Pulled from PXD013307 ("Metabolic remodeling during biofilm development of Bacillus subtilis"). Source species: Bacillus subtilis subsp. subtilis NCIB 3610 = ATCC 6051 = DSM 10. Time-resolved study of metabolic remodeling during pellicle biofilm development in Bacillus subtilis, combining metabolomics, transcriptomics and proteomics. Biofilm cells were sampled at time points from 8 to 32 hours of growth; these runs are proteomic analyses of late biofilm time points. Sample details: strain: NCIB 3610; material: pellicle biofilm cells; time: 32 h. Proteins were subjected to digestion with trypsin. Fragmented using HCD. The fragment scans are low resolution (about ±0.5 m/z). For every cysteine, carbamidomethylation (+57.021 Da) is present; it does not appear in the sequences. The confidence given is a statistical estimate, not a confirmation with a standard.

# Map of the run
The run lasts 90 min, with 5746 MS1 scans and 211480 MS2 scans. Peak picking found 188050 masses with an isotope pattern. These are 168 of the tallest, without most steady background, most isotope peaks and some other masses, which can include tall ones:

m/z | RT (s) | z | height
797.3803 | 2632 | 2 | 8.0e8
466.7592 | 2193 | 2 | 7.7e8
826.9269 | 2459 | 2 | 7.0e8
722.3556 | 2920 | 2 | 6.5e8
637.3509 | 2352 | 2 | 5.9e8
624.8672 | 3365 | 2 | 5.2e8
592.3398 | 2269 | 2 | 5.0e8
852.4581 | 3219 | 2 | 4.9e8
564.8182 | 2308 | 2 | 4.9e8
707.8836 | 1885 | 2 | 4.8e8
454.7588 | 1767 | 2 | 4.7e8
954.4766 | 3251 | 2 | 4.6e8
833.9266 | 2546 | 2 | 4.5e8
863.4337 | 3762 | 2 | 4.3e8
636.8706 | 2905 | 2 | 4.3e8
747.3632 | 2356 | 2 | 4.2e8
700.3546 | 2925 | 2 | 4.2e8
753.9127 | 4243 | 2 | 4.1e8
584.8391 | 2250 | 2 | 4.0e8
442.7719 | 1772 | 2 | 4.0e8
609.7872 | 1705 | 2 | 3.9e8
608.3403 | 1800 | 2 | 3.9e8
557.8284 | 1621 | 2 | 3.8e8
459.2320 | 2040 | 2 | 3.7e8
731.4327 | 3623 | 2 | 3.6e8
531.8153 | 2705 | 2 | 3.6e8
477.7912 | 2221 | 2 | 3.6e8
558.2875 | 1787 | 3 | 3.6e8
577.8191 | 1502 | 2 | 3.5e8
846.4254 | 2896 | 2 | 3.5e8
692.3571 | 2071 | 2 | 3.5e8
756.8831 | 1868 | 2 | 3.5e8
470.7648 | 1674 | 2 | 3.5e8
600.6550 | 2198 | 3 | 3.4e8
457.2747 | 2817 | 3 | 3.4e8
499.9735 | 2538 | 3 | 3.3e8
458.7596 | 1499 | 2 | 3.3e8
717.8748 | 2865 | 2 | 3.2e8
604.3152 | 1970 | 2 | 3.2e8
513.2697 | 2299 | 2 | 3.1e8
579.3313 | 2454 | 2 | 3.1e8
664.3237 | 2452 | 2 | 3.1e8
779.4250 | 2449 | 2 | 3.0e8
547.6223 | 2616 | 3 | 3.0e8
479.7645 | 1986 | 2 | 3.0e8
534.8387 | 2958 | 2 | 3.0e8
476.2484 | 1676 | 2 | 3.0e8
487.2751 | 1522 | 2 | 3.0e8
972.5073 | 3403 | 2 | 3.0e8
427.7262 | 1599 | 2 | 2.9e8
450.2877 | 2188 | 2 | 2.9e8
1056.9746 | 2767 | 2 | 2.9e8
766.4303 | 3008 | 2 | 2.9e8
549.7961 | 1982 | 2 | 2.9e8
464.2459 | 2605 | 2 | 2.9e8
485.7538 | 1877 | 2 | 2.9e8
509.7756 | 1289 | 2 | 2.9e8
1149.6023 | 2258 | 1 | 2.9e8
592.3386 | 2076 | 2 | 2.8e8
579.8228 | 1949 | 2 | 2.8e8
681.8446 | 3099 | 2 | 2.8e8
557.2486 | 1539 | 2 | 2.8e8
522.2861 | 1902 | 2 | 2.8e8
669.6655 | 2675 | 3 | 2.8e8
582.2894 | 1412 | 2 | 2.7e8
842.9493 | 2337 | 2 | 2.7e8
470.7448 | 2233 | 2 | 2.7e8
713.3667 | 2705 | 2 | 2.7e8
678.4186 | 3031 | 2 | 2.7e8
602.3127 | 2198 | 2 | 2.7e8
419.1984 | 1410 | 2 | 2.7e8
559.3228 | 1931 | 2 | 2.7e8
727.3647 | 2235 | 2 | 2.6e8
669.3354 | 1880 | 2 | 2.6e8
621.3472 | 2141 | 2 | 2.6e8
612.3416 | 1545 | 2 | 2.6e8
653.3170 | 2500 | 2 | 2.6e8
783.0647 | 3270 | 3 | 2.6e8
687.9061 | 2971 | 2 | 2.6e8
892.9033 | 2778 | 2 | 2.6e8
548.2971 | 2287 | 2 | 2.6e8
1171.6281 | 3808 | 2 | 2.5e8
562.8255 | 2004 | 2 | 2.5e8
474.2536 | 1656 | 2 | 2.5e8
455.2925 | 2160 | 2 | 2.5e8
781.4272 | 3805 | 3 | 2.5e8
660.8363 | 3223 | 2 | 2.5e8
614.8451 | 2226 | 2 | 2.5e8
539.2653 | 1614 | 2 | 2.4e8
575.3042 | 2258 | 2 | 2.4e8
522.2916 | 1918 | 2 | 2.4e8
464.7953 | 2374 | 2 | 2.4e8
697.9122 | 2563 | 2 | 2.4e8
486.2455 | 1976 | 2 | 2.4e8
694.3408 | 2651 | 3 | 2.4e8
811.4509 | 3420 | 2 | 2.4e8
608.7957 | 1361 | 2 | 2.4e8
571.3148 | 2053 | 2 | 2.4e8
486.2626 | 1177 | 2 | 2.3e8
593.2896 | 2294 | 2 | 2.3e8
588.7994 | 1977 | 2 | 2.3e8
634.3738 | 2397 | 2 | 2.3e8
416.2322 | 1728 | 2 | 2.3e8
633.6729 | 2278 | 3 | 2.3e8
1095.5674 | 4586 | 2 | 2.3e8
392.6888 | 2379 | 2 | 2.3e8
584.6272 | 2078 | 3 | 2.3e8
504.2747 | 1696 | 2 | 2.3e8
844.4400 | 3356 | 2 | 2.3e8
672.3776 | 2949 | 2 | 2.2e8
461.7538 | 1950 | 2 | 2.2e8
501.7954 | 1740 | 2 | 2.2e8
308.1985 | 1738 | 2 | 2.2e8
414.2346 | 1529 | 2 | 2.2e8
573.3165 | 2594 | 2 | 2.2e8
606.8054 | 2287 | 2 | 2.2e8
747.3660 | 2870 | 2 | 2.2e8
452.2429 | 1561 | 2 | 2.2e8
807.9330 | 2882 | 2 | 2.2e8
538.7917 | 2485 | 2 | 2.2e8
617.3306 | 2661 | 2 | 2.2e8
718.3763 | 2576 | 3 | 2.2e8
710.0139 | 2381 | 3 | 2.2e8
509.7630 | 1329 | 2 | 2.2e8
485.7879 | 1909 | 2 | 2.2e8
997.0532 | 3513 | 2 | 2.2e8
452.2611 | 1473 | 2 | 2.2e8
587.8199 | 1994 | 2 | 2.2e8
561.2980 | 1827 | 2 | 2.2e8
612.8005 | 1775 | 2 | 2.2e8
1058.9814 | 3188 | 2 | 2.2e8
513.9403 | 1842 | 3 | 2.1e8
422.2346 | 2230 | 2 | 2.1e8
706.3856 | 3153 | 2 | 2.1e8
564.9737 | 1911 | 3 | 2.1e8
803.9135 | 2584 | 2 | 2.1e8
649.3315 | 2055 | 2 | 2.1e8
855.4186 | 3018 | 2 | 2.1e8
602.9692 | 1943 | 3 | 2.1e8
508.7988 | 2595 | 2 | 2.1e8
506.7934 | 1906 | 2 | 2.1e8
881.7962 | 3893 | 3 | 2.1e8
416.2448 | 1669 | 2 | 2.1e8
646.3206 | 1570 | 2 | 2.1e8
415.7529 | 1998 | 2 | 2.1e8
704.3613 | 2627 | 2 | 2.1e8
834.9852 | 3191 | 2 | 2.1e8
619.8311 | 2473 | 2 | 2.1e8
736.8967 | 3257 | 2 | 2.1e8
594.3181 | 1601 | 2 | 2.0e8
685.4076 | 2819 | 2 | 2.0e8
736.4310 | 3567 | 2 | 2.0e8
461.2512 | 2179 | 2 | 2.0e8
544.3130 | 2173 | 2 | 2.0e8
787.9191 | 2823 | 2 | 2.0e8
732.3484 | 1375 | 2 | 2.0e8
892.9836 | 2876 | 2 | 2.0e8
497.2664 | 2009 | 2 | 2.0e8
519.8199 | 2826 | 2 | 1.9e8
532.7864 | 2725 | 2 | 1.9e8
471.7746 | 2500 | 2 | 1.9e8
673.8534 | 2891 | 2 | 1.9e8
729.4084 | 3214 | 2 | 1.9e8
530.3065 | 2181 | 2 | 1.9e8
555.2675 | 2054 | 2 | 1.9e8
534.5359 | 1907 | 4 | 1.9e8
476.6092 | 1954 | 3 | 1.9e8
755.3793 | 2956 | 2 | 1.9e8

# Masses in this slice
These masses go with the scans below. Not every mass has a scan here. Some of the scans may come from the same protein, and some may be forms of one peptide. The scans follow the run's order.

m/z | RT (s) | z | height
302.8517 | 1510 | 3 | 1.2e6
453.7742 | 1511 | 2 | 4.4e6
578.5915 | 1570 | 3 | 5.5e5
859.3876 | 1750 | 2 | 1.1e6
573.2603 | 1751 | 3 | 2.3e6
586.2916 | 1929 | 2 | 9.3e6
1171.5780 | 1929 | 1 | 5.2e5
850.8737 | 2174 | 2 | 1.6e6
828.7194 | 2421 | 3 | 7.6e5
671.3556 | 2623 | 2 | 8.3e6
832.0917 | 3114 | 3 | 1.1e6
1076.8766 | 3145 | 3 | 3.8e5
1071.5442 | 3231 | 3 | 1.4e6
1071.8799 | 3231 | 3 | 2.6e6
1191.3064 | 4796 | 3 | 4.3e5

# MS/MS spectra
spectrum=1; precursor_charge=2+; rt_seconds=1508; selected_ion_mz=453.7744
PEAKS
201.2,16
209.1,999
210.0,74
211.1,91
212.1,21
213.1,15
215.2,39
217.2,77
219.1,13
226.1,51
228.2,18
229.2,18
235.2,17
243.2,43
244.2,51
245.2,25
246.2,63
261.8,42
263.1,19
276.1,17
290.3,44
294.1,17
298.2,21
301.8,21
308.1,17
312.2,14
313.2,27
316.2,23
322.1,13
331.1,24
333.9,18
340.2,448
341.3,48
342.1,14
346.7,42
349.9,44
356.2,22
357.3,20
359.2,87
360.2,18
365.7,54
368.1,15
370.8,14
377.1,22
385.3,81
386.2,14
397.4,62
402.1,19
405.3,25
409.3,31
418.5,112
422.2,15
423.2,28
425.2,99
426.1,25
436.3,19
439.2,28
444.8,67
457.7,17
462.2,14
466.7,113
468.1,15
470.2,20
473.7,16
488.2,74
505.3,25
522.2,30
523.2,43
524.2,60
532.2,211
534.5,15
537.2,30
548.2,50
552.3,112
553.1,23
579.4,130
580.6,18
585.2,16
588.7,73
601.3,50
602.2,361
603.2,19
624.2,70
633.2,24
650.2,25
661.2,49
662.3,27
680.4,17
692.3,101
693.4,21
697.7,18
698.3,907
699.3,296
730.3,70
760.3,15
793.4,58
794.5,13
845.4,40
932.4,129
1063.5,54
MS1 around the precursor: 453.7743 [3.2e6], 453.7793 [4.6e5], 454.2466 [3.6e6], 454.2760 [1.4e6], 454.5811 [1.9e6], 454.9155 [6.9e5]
Fragment assignments:
- b2, 209.1
- y2, 246.2
- y3, 359.2
- y3 isotope, 360.2
- y7(2+), 418.5
- y4, 488.2
- b5, 548.2
- y5, 601.3
- b6, 661.2
- b6 isotope, 662.3
- y6, 698.3
- y6 isotope, 699.3
Candidates:
1. AHPLEIVK | near certain, 99%

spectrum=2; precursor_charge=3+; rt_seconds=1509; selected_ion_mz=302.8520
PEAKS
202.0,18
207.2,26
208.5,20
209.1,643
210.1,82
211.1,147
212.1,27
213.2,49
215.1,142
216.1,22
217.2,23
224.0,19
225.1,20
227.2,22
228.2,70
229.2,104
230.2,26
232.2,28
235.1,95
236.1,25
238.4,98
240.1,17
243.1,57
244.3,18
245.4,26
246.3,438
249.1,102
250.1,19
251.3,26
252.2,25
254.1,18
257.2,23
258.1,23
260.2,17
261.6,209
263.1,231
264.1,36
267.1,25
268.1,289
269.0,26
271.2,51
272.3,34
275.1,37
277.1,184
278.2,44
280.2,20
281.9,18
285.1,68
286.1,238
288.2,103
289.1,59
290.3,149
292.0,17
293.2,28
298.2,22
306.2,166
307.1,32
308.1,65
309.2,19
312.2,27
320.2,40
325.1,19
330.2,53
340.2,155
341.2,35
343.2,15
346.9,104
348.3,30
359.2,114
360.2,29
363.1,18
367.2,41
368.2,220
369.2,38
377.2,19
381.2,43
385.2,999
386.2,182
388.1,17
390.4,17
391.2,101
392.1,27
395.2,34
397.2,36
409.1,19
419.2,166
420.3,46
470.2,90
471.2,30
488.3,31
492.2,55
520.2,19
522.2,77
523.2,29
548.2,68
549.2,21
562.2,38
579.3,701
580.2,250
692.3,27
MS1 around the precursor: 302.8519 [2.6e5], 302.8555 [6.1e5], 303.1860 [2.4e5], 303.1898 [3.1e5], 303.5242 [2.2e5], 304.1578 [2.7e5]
Same neutral mass as scan 1, in a different charge state and at about the same time. The peaks in common include scan 1's b2, b5, y2, y3 and y4.
Fragment assignments:
- b2, 209.1
- y2-17, 229.2
- y2, 246.3
- b3-18, 288.2
- b3, 306.2
- y3, 359.2
- y3 isotope, 360.2
- b4, 419.2
- b4 isotope, 420.3
- y4, 488.3
- b5, 548.2
- b5 isotope, 549.2
Candidates:
1. AHPLEIVK | near certain, 98%

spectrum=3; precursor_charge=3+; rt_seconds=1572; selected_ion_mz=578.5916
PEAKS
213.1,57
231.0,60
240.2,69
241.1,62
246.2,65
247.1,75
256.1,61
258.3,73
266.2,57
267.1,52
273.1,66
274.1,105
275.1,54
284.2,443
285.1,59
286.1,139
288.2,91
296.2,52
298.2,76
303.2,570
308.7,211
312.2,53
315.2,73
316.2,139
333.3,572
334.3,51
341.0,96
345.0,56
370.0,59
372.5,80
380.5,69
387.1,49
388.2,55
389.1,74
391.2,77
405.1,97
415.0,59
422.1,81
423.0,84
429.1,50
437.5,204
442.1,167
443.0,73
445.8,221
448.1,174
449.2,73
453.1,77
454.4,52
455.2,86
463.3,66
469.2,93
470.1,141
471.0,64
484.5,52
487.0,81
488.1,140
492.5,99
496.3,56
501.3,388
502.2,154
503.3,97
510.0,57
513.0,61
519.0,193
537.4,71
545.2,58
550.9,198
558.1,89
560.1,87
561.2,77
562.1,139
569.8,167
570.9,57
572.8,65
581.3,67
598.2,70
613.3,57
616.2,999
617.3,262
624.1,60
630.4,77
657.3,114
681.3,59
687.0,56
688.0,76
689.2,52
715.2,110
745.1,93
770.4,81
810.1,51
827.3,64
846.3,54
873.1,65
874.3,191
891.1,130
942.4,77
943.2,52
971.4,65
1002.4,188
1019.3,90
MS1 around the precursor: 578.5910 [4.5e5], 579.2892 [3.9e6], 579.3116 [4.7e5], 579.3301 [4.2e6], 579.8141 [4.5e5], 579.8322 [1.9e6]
Fragment assignments:
- y5(2+), 308.7
- y2, 333.3
- y7(2+) or b3-17, 422.1
- y3, 448.1
- y3 isotope, 449.2
- y8(2+), 487.0
- b8-18(2+), 501.3
- y4, 519.0
- b4-18, 558.1
- b9(2+), 560.1
- y5-18, 598.2
- y5, 616.2
- y5 isotope, 617.3
- y6, 715.2
- b6-17, 745.1
- b7, 891.1
- b8, 1019.3
Candidates:
1. QYM[Oxidation]HEGEQVPADWK | near certain, 99%

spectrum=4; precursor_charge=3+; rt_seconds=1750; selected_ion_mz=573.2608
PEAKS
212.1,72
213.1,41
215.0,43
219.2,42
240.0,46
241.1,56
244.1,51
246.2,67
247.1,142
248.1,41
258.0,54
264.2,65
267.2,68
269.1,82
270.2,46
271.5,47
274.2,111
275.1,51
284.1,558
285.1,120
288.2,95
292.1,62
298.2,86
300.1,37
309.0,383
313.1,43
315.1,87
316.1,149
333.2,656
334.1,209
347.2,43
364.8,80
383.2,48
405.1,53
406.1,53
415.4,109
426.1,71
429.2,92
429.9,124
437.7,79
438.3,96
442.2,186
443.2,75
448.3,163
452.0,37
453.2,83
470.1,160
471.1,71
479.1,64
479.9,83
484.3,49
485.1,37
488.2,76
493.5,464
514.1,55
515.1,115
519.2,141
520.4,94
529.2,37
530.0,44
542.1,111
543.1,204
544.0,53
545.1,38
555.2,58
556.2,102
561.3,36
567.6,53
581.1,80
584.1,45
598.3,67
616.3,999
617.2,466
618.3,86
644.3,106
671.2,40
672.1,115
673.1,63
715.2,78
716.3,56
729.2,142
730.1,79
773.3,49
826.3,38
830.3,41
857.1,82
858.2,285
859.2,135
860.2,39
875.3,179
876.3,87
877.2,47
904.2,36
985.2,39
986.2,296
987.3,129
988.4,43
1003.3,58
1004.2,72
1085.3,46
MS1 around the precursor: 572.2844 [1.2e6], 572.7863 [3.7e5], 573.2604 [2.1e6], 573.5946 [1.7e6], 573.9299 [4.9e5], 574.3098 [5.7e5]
Against scan 3, the neutral mass is about 15.99 Da lighter. The peaks in common include scan 3's y2, y3, y4, y5 and y5(2+). Moved by the same mass: scan 3's b7 to 875.3, b8 to 1003.3.
Fragment assignments:
- a2, 264.2
- b2, 292.1
- y5(2+), 309.0
- y2-18, 315.1
- y2-17, 316.1
- y2, 333.2
- b3-18, 405.1
- b3-17, 406.1
- b7-18(2+), 429.2
- b7(2+), 438.3
- y3, 448.3
- y9(2+), 515.1
- y4, 519.2
- b4-18, 542.1
- y5, 616.3
- y5 isotope, 617.2
- b6-17, 729.2
- b6-17 isotope, 730.1
- b7, 875.3
- b7 isotope, 876.3
- b8, 1003.3
Candidates:
1. QYMHEGEQVPADWK | near certain, 99%

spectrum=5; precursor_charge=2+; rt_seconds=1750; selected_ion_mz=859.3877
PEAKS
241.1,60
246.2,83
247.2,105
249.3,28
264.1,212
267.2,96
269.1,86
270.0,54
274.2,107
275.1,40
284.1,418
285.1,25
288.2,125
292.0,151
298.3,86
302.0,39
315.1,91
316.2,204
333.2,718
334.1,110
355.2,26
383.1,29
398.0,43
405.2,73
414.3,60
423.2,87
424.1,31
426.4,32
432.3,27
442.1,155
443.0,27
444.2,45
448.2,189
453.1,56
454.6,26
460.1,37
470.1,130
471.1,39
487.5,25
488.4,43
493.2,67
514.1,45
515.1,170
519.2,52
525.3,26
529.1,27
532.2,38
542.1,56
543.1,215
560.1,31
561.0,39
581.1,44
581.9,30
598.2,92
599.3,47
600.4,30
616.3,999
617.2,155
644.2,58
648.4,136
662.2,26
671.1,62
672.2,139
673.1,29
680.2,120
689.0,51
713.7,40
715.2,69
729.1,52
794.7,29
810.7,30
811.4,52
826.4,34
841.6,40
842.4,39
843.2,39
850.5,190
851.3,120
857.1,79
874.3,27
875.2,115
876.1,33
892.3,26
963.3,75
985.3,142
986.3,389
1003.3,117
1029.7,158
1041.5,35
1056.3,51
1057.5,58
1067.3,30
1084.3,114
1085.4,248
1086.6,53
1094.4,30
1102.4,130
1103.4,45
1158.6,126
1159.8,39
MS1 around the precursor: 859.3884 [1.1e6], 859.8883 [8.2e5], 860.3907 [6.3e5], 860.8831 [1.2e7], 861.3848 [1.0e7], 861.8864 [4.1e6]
The same neutral mass as scan 4, at another charge and at about the same time. Shared peaks include that scan's b2, b7, b8, y2, y3, y4, y5 and y9(2+).
Fragment assignments:
- a2, 264.1
- b2-18, 274.2
- b2, 292.0
- y2-18, 315.1
- y2-17, 316.2
- y2, 333.2
- b3-18, 405.2
- b3, 423.2
- b3 isotope, 424.1
- y3, 448.2
- y9(2+), 515.1
- y4, 519.2
- a4, 532.2
- b4-18, 542.1
- b4-17, 543.1
- y5-18, 598.2
- y5, 616.3
- y5 isotope, 617.2
- y11(2+), 648.4
- b5-17, 672.2
- b5-17 isotope, 673.1
- y7-17, 826.4
- precursor-18(2+), 850.5
- b7, 875.2
- b7 isotope, 876.1
- b8-18, 985.3
- b8-17, 986.3
- b8, 1003.3
- b9-17, 1085.4
- b9-17 isotope, 1086.6
- b9, 1102.4
- b9 isotope, 1103.4
- y10, 1158.6
- y10 isotope, 1159.8
Candidates:
1. QYMHEGEQVPADWK | near certain, 99%

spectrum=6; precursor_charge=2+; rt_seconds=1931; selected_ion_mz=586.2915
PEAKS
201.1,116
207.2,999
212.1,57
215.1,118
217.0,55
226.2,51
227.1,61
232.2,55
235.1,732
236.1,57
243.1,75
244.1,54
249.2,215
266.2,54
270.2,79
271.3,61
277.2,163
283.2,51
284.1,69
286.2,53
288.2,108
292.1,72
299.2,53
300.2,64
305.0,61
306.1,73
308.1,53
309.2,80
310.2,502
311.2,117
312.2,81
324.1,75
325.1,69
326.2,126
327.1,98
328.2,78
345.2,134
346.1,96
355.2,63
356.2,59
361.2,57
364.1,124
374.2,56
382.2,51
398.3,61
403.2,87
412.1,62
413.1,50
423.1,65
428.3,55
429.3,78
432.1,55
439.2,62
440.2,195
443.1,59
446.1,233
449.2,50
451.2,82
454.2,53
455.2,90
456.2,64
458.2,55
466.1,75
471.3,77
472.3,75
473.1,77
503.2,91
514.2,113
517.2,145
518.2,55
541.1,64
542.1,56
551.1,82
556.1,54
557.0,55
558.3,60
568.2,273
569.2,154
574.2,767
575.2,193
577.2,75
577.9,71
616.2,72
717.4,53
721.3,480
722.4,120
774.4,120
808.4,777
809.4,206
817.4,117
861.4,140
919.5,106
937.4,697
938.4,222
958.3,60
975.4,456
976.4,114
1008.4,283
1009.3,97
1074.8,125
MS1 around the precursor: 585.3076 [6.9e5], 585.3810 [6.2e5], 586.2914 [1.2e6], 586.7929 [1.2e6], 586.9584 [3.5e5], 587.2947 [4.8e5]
Fragment assignments:
- a2, 207.2
- b2-18, 217.0
- b2, 235.1
- y2-18, 270.2
- y2, 288.2
- y3, 345.2
- b3, 364.1
- a4, 423.1
- y4-18, 428.3
- y4-17, 429.3
- y4, 446.1
- b4, 451.2
- y5, 517.2
- y5 isotope, 518.2
- y6, 574.2
- y6 isotope, 575.2
- y7, 721.3
- y7 isotope, 722.4
- y8, 808.4
- y8 isotope, 809.4
- y9, 937.4
- y9 isotope, 938.4
- y10, 1008.4
- y10 isotope, 1009.3
Candidates:
1. YAESFGATGLR | near certain, 99%

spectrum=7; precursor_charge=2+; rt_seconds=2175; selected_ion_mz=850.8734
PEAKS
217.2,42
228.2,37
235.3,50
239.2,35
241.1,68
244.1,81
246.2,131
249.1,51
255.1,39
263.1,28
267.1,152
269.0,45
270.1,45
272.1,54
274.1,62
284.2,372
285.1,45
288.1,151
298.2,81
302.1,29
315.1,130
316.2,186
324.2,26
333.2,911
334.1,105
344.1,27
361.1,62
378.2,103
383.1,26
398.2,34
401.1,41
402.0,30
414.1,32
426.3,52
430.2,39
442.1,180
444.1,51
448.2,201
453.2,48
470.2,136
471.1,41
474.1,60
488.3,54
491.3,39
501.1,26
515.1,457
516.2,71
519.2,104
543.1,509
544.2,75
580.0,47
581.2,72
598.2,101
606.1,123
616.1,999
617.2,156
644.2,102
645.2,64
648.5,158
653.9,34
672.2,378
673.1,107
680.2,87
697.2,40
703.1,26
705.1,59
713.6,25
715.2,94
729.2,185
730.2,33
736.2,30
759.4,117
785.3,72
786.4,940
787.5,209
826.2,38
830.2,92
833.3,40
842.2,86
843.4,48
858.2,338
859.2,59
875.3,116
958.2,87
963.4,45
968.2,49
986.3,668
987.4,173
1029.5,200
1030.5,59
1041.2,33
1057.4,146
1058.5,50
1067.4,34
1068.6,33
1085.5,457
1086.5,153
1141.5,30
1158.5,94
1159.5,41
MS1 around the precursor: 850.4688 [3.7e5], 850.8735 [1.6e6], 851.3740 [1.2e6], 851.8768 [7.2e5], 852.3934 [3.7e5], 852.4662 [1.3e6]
Compared with scan 4, this peptide measures about 17.03 Da lighter. The peaks in common include scan 4's y2, y3, y4 and y5. Moved by the same mass: that scan's b7 to 858.2, b8 to 986.3.
Fragment assignments:
- y2-18, 315.1
- y2, 333.2
- a3, 378.2
- y3-18, 430.2
- y3, 448.2
- y9(2+) or a4, 515.1
- y4, 519.2
- b4, 543.1
- b4 isotope, 544.2
- y5-18, 598.2
- y5, 616.1
- y5 isotope, 617.2
- a5, 644.2
- y11(2+), 648.5
- b5, 672.2
- b5 isotope, 673.1
- y6, 715.2
- b6, 729.2
- b6 isotope, 730.2
- y13-18(2+), 786.4
- b7, 858.2
- b7 isotope, 859.2
- b8, 986.3
- b8 isotope, 987.4
- y9, 1029.5
- y9 isotope, 1030.5
- a9, 1057.4
- b9-18, 1067.4
- b9, 1085.5
- b9 isotope, 1086.5
- y10, 1158.5
- y10 isotope, 1159.5
Candidates:
1. [Gln->pyro-Glu]-QYMHEGEQVPADWK | near certain, 99%

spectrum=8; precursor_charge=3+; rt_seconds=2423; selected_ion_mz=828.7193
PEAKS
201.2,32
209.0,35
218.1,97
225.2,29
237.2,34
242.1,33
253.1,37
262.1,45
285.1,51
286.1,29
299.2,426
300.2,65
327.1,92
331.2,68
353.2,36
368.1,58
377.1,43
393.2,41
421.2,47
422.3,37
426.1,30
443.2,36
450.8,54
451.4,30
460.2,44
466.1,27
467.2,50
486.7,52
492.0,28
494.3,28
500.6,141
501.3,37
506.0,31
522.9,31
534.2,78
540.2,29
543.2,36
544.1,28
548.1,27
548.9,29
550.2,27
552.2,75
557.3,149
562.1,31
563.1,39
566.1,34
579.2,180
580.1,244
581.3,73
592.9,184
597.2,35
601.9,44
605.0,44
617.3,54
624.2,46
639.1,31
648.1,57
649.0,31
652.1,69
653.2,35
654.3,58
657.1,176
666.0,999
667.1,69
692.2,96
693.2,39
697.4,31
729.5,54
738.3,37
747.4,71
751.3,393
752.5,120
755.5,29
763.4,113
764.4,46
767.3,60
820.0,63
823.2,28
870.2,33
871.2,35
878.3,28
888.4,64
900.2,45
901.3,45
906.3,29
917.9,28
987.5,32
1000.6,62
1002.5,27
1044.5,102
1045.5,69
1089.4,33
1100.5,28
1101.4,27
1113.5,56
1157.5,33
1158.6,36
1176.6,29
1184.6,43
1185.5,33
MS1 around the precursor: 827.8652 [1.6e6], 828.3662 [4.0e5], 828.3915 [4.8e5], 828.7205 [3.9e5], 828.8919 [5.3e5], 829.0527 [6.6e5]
Fragment assignments:
- y2, 262.1
- b3, 285.1
- b6(2+), 327.1
- y3, 393.2
- y4, 579.2
- b6, 652.1
- b6 isotope, 653.2
- y5, 692.2
- y5 isotope, 693.2
- b7, 751.3
- b7 isotope, 752.5
- y6, 763.4
- y6 isotope, 764.4
- y8, 987.5
- y9, 1044.5
- y9 isotope, 1045.5
- y19(2+), 1100.5
- y10, 1157.5
Candidates:
1. NAVDDHVTVTCDIGSHAIWMSR | near certain, 99%

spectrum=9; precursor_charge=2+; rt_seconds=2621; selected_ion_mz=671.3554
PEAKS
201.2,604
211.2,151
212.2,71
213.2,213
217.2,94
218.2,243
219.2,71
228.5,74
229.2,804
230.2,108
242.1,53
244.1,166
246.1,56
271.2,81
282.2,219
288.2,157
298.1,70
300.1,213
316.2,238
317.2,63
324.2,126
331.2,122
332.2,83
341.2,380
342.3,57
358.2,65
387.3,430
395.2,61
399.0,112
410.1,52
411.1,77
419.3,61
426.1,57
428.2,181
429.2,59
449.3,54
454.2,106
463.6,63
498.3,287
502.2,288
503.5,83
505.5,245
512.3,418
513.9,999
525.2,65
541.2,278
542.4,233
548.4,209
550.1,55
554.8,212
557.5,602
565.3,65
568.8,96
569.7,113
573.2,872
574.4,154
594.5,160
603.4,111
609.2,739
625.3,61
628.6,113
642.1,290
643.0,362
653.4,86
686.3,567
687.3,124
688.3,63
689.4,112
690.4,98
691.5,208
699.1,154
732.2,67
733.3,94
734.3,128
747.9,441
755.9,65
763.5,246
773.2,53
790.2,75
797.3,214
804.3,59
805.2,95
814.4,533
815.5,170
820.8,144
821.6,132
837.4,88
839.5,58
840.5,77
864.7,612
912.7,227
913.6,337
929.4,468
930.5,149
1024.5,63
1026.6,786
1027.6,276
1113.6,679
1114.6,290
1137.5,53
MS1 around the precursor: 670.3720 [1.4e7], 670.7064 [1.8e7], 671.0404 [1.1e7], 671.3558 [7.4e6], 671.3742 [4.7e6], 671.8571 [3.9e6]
Fragment assignments:
- a2, 201.2
- b2-18, 211.2
- b2, 229.2
- y2, 288.2
- b3-18, 298.1
- b3, 316.2
- y3, 387.3
- b4-18, 395.2
- y4, 502.2
- y9(2+), 513.9
- y10(2+), 557.5
- y5, 573.2
- y5 isotope, 574.4
- y6, 686.3
- y6 isotope, 687.3
- y7, 814.4
- y7 isotope, 815.5
- b8, 840.5
- y8, 929.4
- y8 isotope, 930.5
- y9, 1026.6
- y9 isotope, 1027.6
- y10, 1113.6
- y10 isotope, 1114.6
Candidates:
1. VESPDQLADVLR | near certain, 99%

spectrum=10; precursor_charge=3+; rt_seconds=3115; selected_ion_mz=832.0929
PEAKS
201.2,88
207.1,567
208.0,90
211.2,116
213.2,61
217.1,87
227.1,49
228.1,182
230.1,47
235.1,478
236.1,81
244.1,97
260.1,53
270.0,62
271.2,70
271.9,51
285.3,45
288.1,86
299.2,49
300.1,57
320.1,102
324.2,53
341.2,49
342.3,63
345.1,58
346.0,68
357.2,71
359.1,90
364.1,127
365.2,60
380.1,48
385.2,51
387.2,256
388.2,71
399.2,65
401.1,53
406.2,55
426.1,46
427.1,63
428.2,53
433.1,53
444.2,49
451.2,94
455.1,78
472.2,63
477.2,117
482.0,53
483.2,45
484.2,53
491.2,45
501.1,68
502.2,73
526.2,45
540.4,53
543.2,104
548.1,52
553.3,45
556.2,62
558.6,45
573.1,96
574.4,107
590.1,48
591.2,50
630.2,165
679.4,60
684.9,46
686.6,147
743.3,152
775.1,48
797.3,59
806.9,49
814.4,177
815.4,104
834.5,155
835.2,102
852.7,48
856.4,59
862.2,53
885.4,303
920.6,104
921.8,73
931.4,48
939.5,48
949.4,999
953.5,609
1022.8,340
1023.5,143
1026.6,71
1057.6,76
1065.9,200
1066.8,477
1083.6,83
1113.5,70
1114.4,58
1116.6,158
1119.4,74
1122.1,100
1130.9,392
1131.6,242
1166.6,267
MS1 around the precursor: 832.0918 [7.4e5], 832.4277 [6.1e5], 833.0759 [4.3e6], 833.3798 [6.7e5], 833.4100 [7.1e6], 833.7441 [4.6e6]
Relative to scan 9, this peptide measures about 1152.56 Da heavier. The peaks in common include scan 9's y2, y3, y7 and y9.
Fragment assignments:
- a2, 207.1
- b2-18, 217.1
- b2, 235.1
- y2-17, 271.2
- y2, 288.1
- b3, 364.1
- y3, 387.2
- y3 isotope, 388.2
- b4-18, 433.1
- b4, 451.2
- y7, 814.4
- y7 isotope, 815.4
- y15(2+), 834.5
- y16(2+), 885.4
- y17(2+), 920.6
- y18(2+), 949.4
- y19(2+), 1022.8
- y9, 1026.6
- y20(2+), 1065.9
- y21(2+), 1130.9
- y22(2+), 1166.6
Candidates:
1. YAESFGATGLRVESPDQLADVLR | near certain, 99%

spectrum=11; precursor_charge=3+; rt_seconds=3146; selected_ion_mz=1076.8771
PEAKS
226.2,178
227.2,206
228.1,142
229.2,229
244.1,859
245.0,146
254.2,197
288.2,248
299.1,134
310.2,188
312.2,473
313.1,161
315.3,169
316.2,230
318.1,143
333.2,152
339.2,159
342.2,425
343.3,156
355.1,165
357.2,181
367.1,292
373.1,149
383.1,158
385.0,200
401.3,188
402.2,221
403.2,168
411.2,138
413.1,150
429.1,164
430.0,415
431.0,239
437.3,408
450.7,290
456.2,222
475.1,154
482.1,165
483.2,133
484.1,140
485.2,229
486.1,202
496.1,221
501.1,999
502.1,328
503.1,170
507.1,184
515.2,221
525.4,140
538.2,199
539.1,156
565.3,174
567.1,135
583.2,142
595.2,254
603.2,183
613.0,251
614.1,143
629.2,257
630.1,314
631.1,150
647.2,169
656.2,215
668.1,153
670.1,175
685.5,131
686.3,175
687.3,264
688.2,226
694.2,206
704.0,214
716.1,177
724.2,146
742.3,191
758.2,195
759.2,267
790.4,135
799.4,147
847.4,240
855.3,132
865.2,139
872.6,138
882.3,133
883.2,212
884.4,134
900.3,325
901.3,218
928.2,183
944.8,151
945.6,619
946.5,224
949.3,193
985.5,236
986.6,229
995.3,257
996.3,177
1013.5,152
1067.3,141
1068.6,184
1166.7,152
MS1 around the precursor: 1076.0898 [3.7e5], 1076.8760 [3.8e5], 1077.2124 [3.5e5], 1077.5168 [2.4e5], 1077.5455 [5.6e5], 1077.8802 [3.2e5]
Fragment assignments:
- y2, 244.1
- y3-18, 339.2
- y3, 357.2
- b4-18, 429.1
- b4-17, 430.0
- y4, 485.2
- b5-17, 501.1
- b5-17 isotope, 502.1
- y5-17, 583.2
- b6-17, 630.1
- b6-17 isotope, 631.1
- b6, 647.2
- y6, 687.3
- b9-18, 882.3
- b9, 900.3
- b9 isotope, 901.3
- y17(2+), 944.8
- y9, 985.5
Candidates:
1. QGM[Oxidation]NAEGPVIIDVPVDYSDNINLASDKLPK | very likely, 90%

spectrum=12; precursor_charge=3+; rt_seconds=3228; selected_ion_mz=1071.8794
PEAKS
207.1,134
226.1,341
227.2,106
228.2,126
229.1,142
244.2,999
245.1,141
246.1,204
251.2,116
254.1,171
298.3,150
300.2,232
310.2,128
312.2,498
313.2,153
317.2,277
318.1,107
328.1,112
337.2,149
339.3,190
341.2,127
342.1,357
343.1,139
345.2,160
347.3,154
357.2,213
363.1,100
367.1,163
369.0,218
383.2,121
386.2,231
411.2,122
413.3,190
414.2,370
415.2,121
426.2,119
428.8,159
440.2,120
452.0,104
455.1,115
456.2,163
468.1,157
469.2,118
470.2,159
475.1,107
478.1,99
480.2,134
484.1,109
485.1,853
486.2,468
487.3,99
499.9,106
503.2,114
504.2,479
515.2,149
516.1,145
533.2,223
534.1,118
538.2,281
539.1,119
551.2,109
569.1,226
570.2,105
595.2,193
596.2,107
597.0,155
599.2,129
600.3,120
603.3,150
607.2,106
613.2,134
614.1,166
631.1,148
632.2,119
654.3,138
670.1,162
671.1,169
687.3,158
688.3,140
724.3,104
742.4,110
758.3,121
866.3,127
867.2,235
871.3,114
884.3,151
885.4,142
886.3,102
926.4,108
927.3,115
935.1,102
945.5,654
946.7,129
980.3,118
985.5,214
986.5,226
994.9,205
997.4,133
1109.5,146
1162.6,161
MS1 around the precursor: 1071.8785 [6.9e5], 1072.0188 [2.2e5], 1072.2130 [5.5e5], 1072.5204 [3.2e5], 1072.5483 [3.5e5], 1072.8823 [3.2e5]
Fragment assignments:
- y2-18, 226.1
- y2, 244.2
- b3, 317.2
- y3, 357.2
- b4-17, 414.2
- b4-17 isotope, 415.2
- y4, 485.1
- b6, 631.1
- y6, 687.3
- y7, 758.3
- b9, 884.3
- y17(2+), 945.5
- y9, 986.5
- y18(2+), 994.9
- b10, 997.4
Candidates:
1. QGMNAEGPVIIDVPVDYSDNIN[Deamidated]LASDKLPK | toss-up, 40%
2. QGMNAEGPVIIDVPVDYSDN[Deamidated]INLASDKLPK | long shot, 35%
3. QGMNAEGPVIIDVPVDYSDNINLASDKLPK with an M+1 precursor | long shot, 10%
4. other | long shot, 15%

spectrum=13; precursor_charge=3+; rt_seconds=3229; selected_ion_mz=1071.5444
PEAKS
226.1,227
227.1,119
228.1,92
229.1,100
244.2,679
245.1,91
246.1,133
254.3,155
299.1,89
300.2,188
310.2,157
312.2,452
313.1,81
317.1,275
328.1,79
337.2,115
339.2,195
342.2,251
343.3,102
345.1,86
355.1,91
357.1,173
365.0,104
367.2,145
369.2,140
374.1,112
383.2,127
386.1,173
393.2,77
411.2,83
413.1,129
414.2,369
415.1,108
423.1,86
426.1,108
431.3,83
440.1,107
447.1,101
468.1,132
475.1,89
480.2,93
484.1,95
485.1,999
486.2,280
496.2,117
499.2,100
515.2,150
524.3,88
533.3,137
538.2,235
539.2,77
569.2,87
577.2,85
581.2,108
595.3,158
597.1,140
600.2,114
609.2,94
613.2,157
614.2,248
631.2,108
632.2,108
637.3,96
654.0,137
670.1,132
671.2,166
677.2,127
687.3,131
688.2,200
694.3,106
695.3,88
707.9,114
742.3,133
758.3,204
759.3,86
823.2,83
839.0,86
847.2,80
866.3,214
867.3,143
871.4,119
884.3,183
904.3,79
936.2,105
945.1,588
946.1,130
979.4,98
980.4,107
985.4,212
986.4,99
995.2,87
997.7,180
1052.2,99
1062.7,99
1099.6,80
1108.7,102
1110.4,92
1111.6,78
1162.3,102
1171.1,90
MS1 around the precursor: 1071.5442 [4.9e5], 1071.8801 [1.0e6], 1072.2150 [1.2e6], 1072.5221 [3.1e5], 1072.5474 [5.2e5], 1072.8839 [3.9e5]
Relative to scan 11, the neutral mass is about 16.00 Da lighter. The peaks in common include scan 11's y2, y3, y4, y6, y9 and y17(2+). Shifted by that mass: scan 11's b6 to 631.2, b9 to 884.3.
Fragment assignments:
- y2, 244.2
- b3, 317.1
- y3, 357.1
- b8(2+), 393.2
- b4-17, 414.2
- b4-17 isotope, 415.1
- y4, 485.1
- y4 isotope, 486.2
- y5, 600.2
- b6-18 or b12(2+), 613.2
- b6, 631.2
- y6, 687.3
- b7, 688.2
- y7, 758.3
- y7 isotope, 759.3
- b9-18, 866.3
- b9-18 isotope, 867.3
- y8, 871.4
- b9, 884.3
- y25(3+), 904.3
- y17(2+), 945.1
- b10-18, 979.4
- y9, 985.4
- y9 isotope, 986.4
- y19(2+), 1052.2
- y20-18(2+), 1099.6
- y20(2+), 1108.7
- b11, 1110.4
Candidates:
1. QGMNAEGPVIIDVPVDYSDNINLASDKLPK | near certain, 99%

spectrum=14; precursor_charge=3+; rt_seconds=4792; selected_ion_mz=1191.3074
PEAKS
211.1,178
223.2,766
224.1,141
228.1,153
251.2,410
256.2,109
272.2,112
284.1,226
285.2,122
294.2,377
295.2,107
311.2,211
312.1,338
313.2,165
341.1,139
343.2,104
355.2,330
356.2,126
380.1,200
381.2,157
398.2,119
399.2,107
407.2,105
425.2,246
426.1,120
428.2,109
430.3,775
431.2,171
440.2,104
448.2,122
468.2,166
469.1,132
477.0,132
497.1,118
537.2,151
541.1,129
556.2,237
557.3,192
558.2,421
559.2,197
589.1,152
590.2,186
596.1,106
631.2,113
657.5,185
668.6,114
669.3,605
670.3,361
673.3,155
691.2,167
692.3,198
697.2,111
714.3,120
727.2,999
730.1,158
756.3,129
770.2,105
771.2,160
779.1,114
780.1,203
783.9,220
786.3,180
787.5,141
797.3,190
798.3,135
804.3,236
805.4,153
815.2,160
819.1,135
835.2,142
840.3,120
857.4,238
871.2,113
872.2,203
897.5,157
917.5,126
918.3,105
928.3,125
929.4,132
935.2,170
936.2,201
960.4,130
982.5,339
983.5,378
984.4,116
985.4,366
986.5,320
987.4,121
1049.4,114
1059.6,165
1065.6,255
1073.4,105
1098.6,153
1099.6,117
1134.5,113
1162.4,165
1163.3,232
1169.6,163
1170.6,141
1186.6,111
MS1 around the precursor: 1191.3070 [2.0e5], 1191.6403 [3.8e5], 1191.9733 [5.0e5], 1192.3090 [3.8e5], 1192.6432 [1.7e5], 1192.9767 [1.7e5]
Fragment assignments:
- a2, 223.2
- b2, 251.2
- b3, 380.1
- y4, 430.3
- y4 isotope, 431.2
- b4, 477.0
- y5, 558.2
- y5 isotope, 559.2
- b5, 590.2
- b6, 691.2
- y14(2+), 727.2
- y7, 770.2
- b7-18, 786.3
- b7, 804.3
- b7 isotope, 805.4
- y8, 857.4
- y9, 928.3
- b8, 935.2
- y10, 985.4
- y11, 1098.6
- y11 isotope, 1099.6
- y23(2+) or y33(3+), 1162.4
- y12, 1169.6
- y12 isotope, 1170.6
Candidates:
1. SYEPLTLMISNGMQTLGVALPWAIGASLVKPGEK | near certain, 99%

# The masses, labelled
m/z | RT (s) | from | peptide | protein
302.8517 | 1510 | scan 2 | AHPLEIVK | alsS
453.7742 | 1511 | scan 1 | AHPLEIVK | alsS
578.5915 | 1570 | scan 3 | QYM[Oxidation]HEGEQVPADWK | alsS
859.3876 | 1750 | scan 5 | QYMHEGEQVPADWK | alsS
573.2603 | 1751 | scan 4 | QYMHEGEQVPADWK | alsS
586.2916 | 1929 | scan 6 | YAESFGATGLR | alsS
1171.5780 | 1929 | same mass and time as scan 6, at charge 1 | YAESFGATGLR | alsS
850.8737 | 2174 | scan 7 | [Gln->pyro-Glu]-QYMHEGEQVPADWK | alsS
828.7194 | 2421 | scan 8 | NAVDDHVTVTCDIGSHAIWMSR | alsS
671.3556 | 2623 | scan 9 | VESPDQLADVLR | alsS
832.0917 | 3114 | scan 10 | YAESFGATGLRVESPDQLADVLR | alsS
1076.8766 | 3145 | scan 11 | QGM[Oxidation]NAEGPVIIDVPVDYSDNINLASDKLPK | alsS
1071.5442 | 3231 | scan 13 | QGMNAEGPVIIDVPVDYSDNINLASDKLPK | alsS
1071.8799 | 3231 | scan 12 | QGMNAEGPVIIDVPVDYSDNIN[Deamidated]LASDKLPK (modification uncertain) | alsS
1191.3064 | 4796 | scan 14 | SYEPLTLMISNGMQTLGVALPWAIGASLVKPGEK | alsS

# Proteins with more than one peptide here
- Scans 1, 2, 3, 4, 5, 6, 7, 8, 9, 10, 11, 12, 13 and 14: 8 peptides of Acetolactate synthase (alsS, Q04789). These scans cover residues 357-370, 374-381, 385-406, 410-443 and 507-559 of its 570 residues.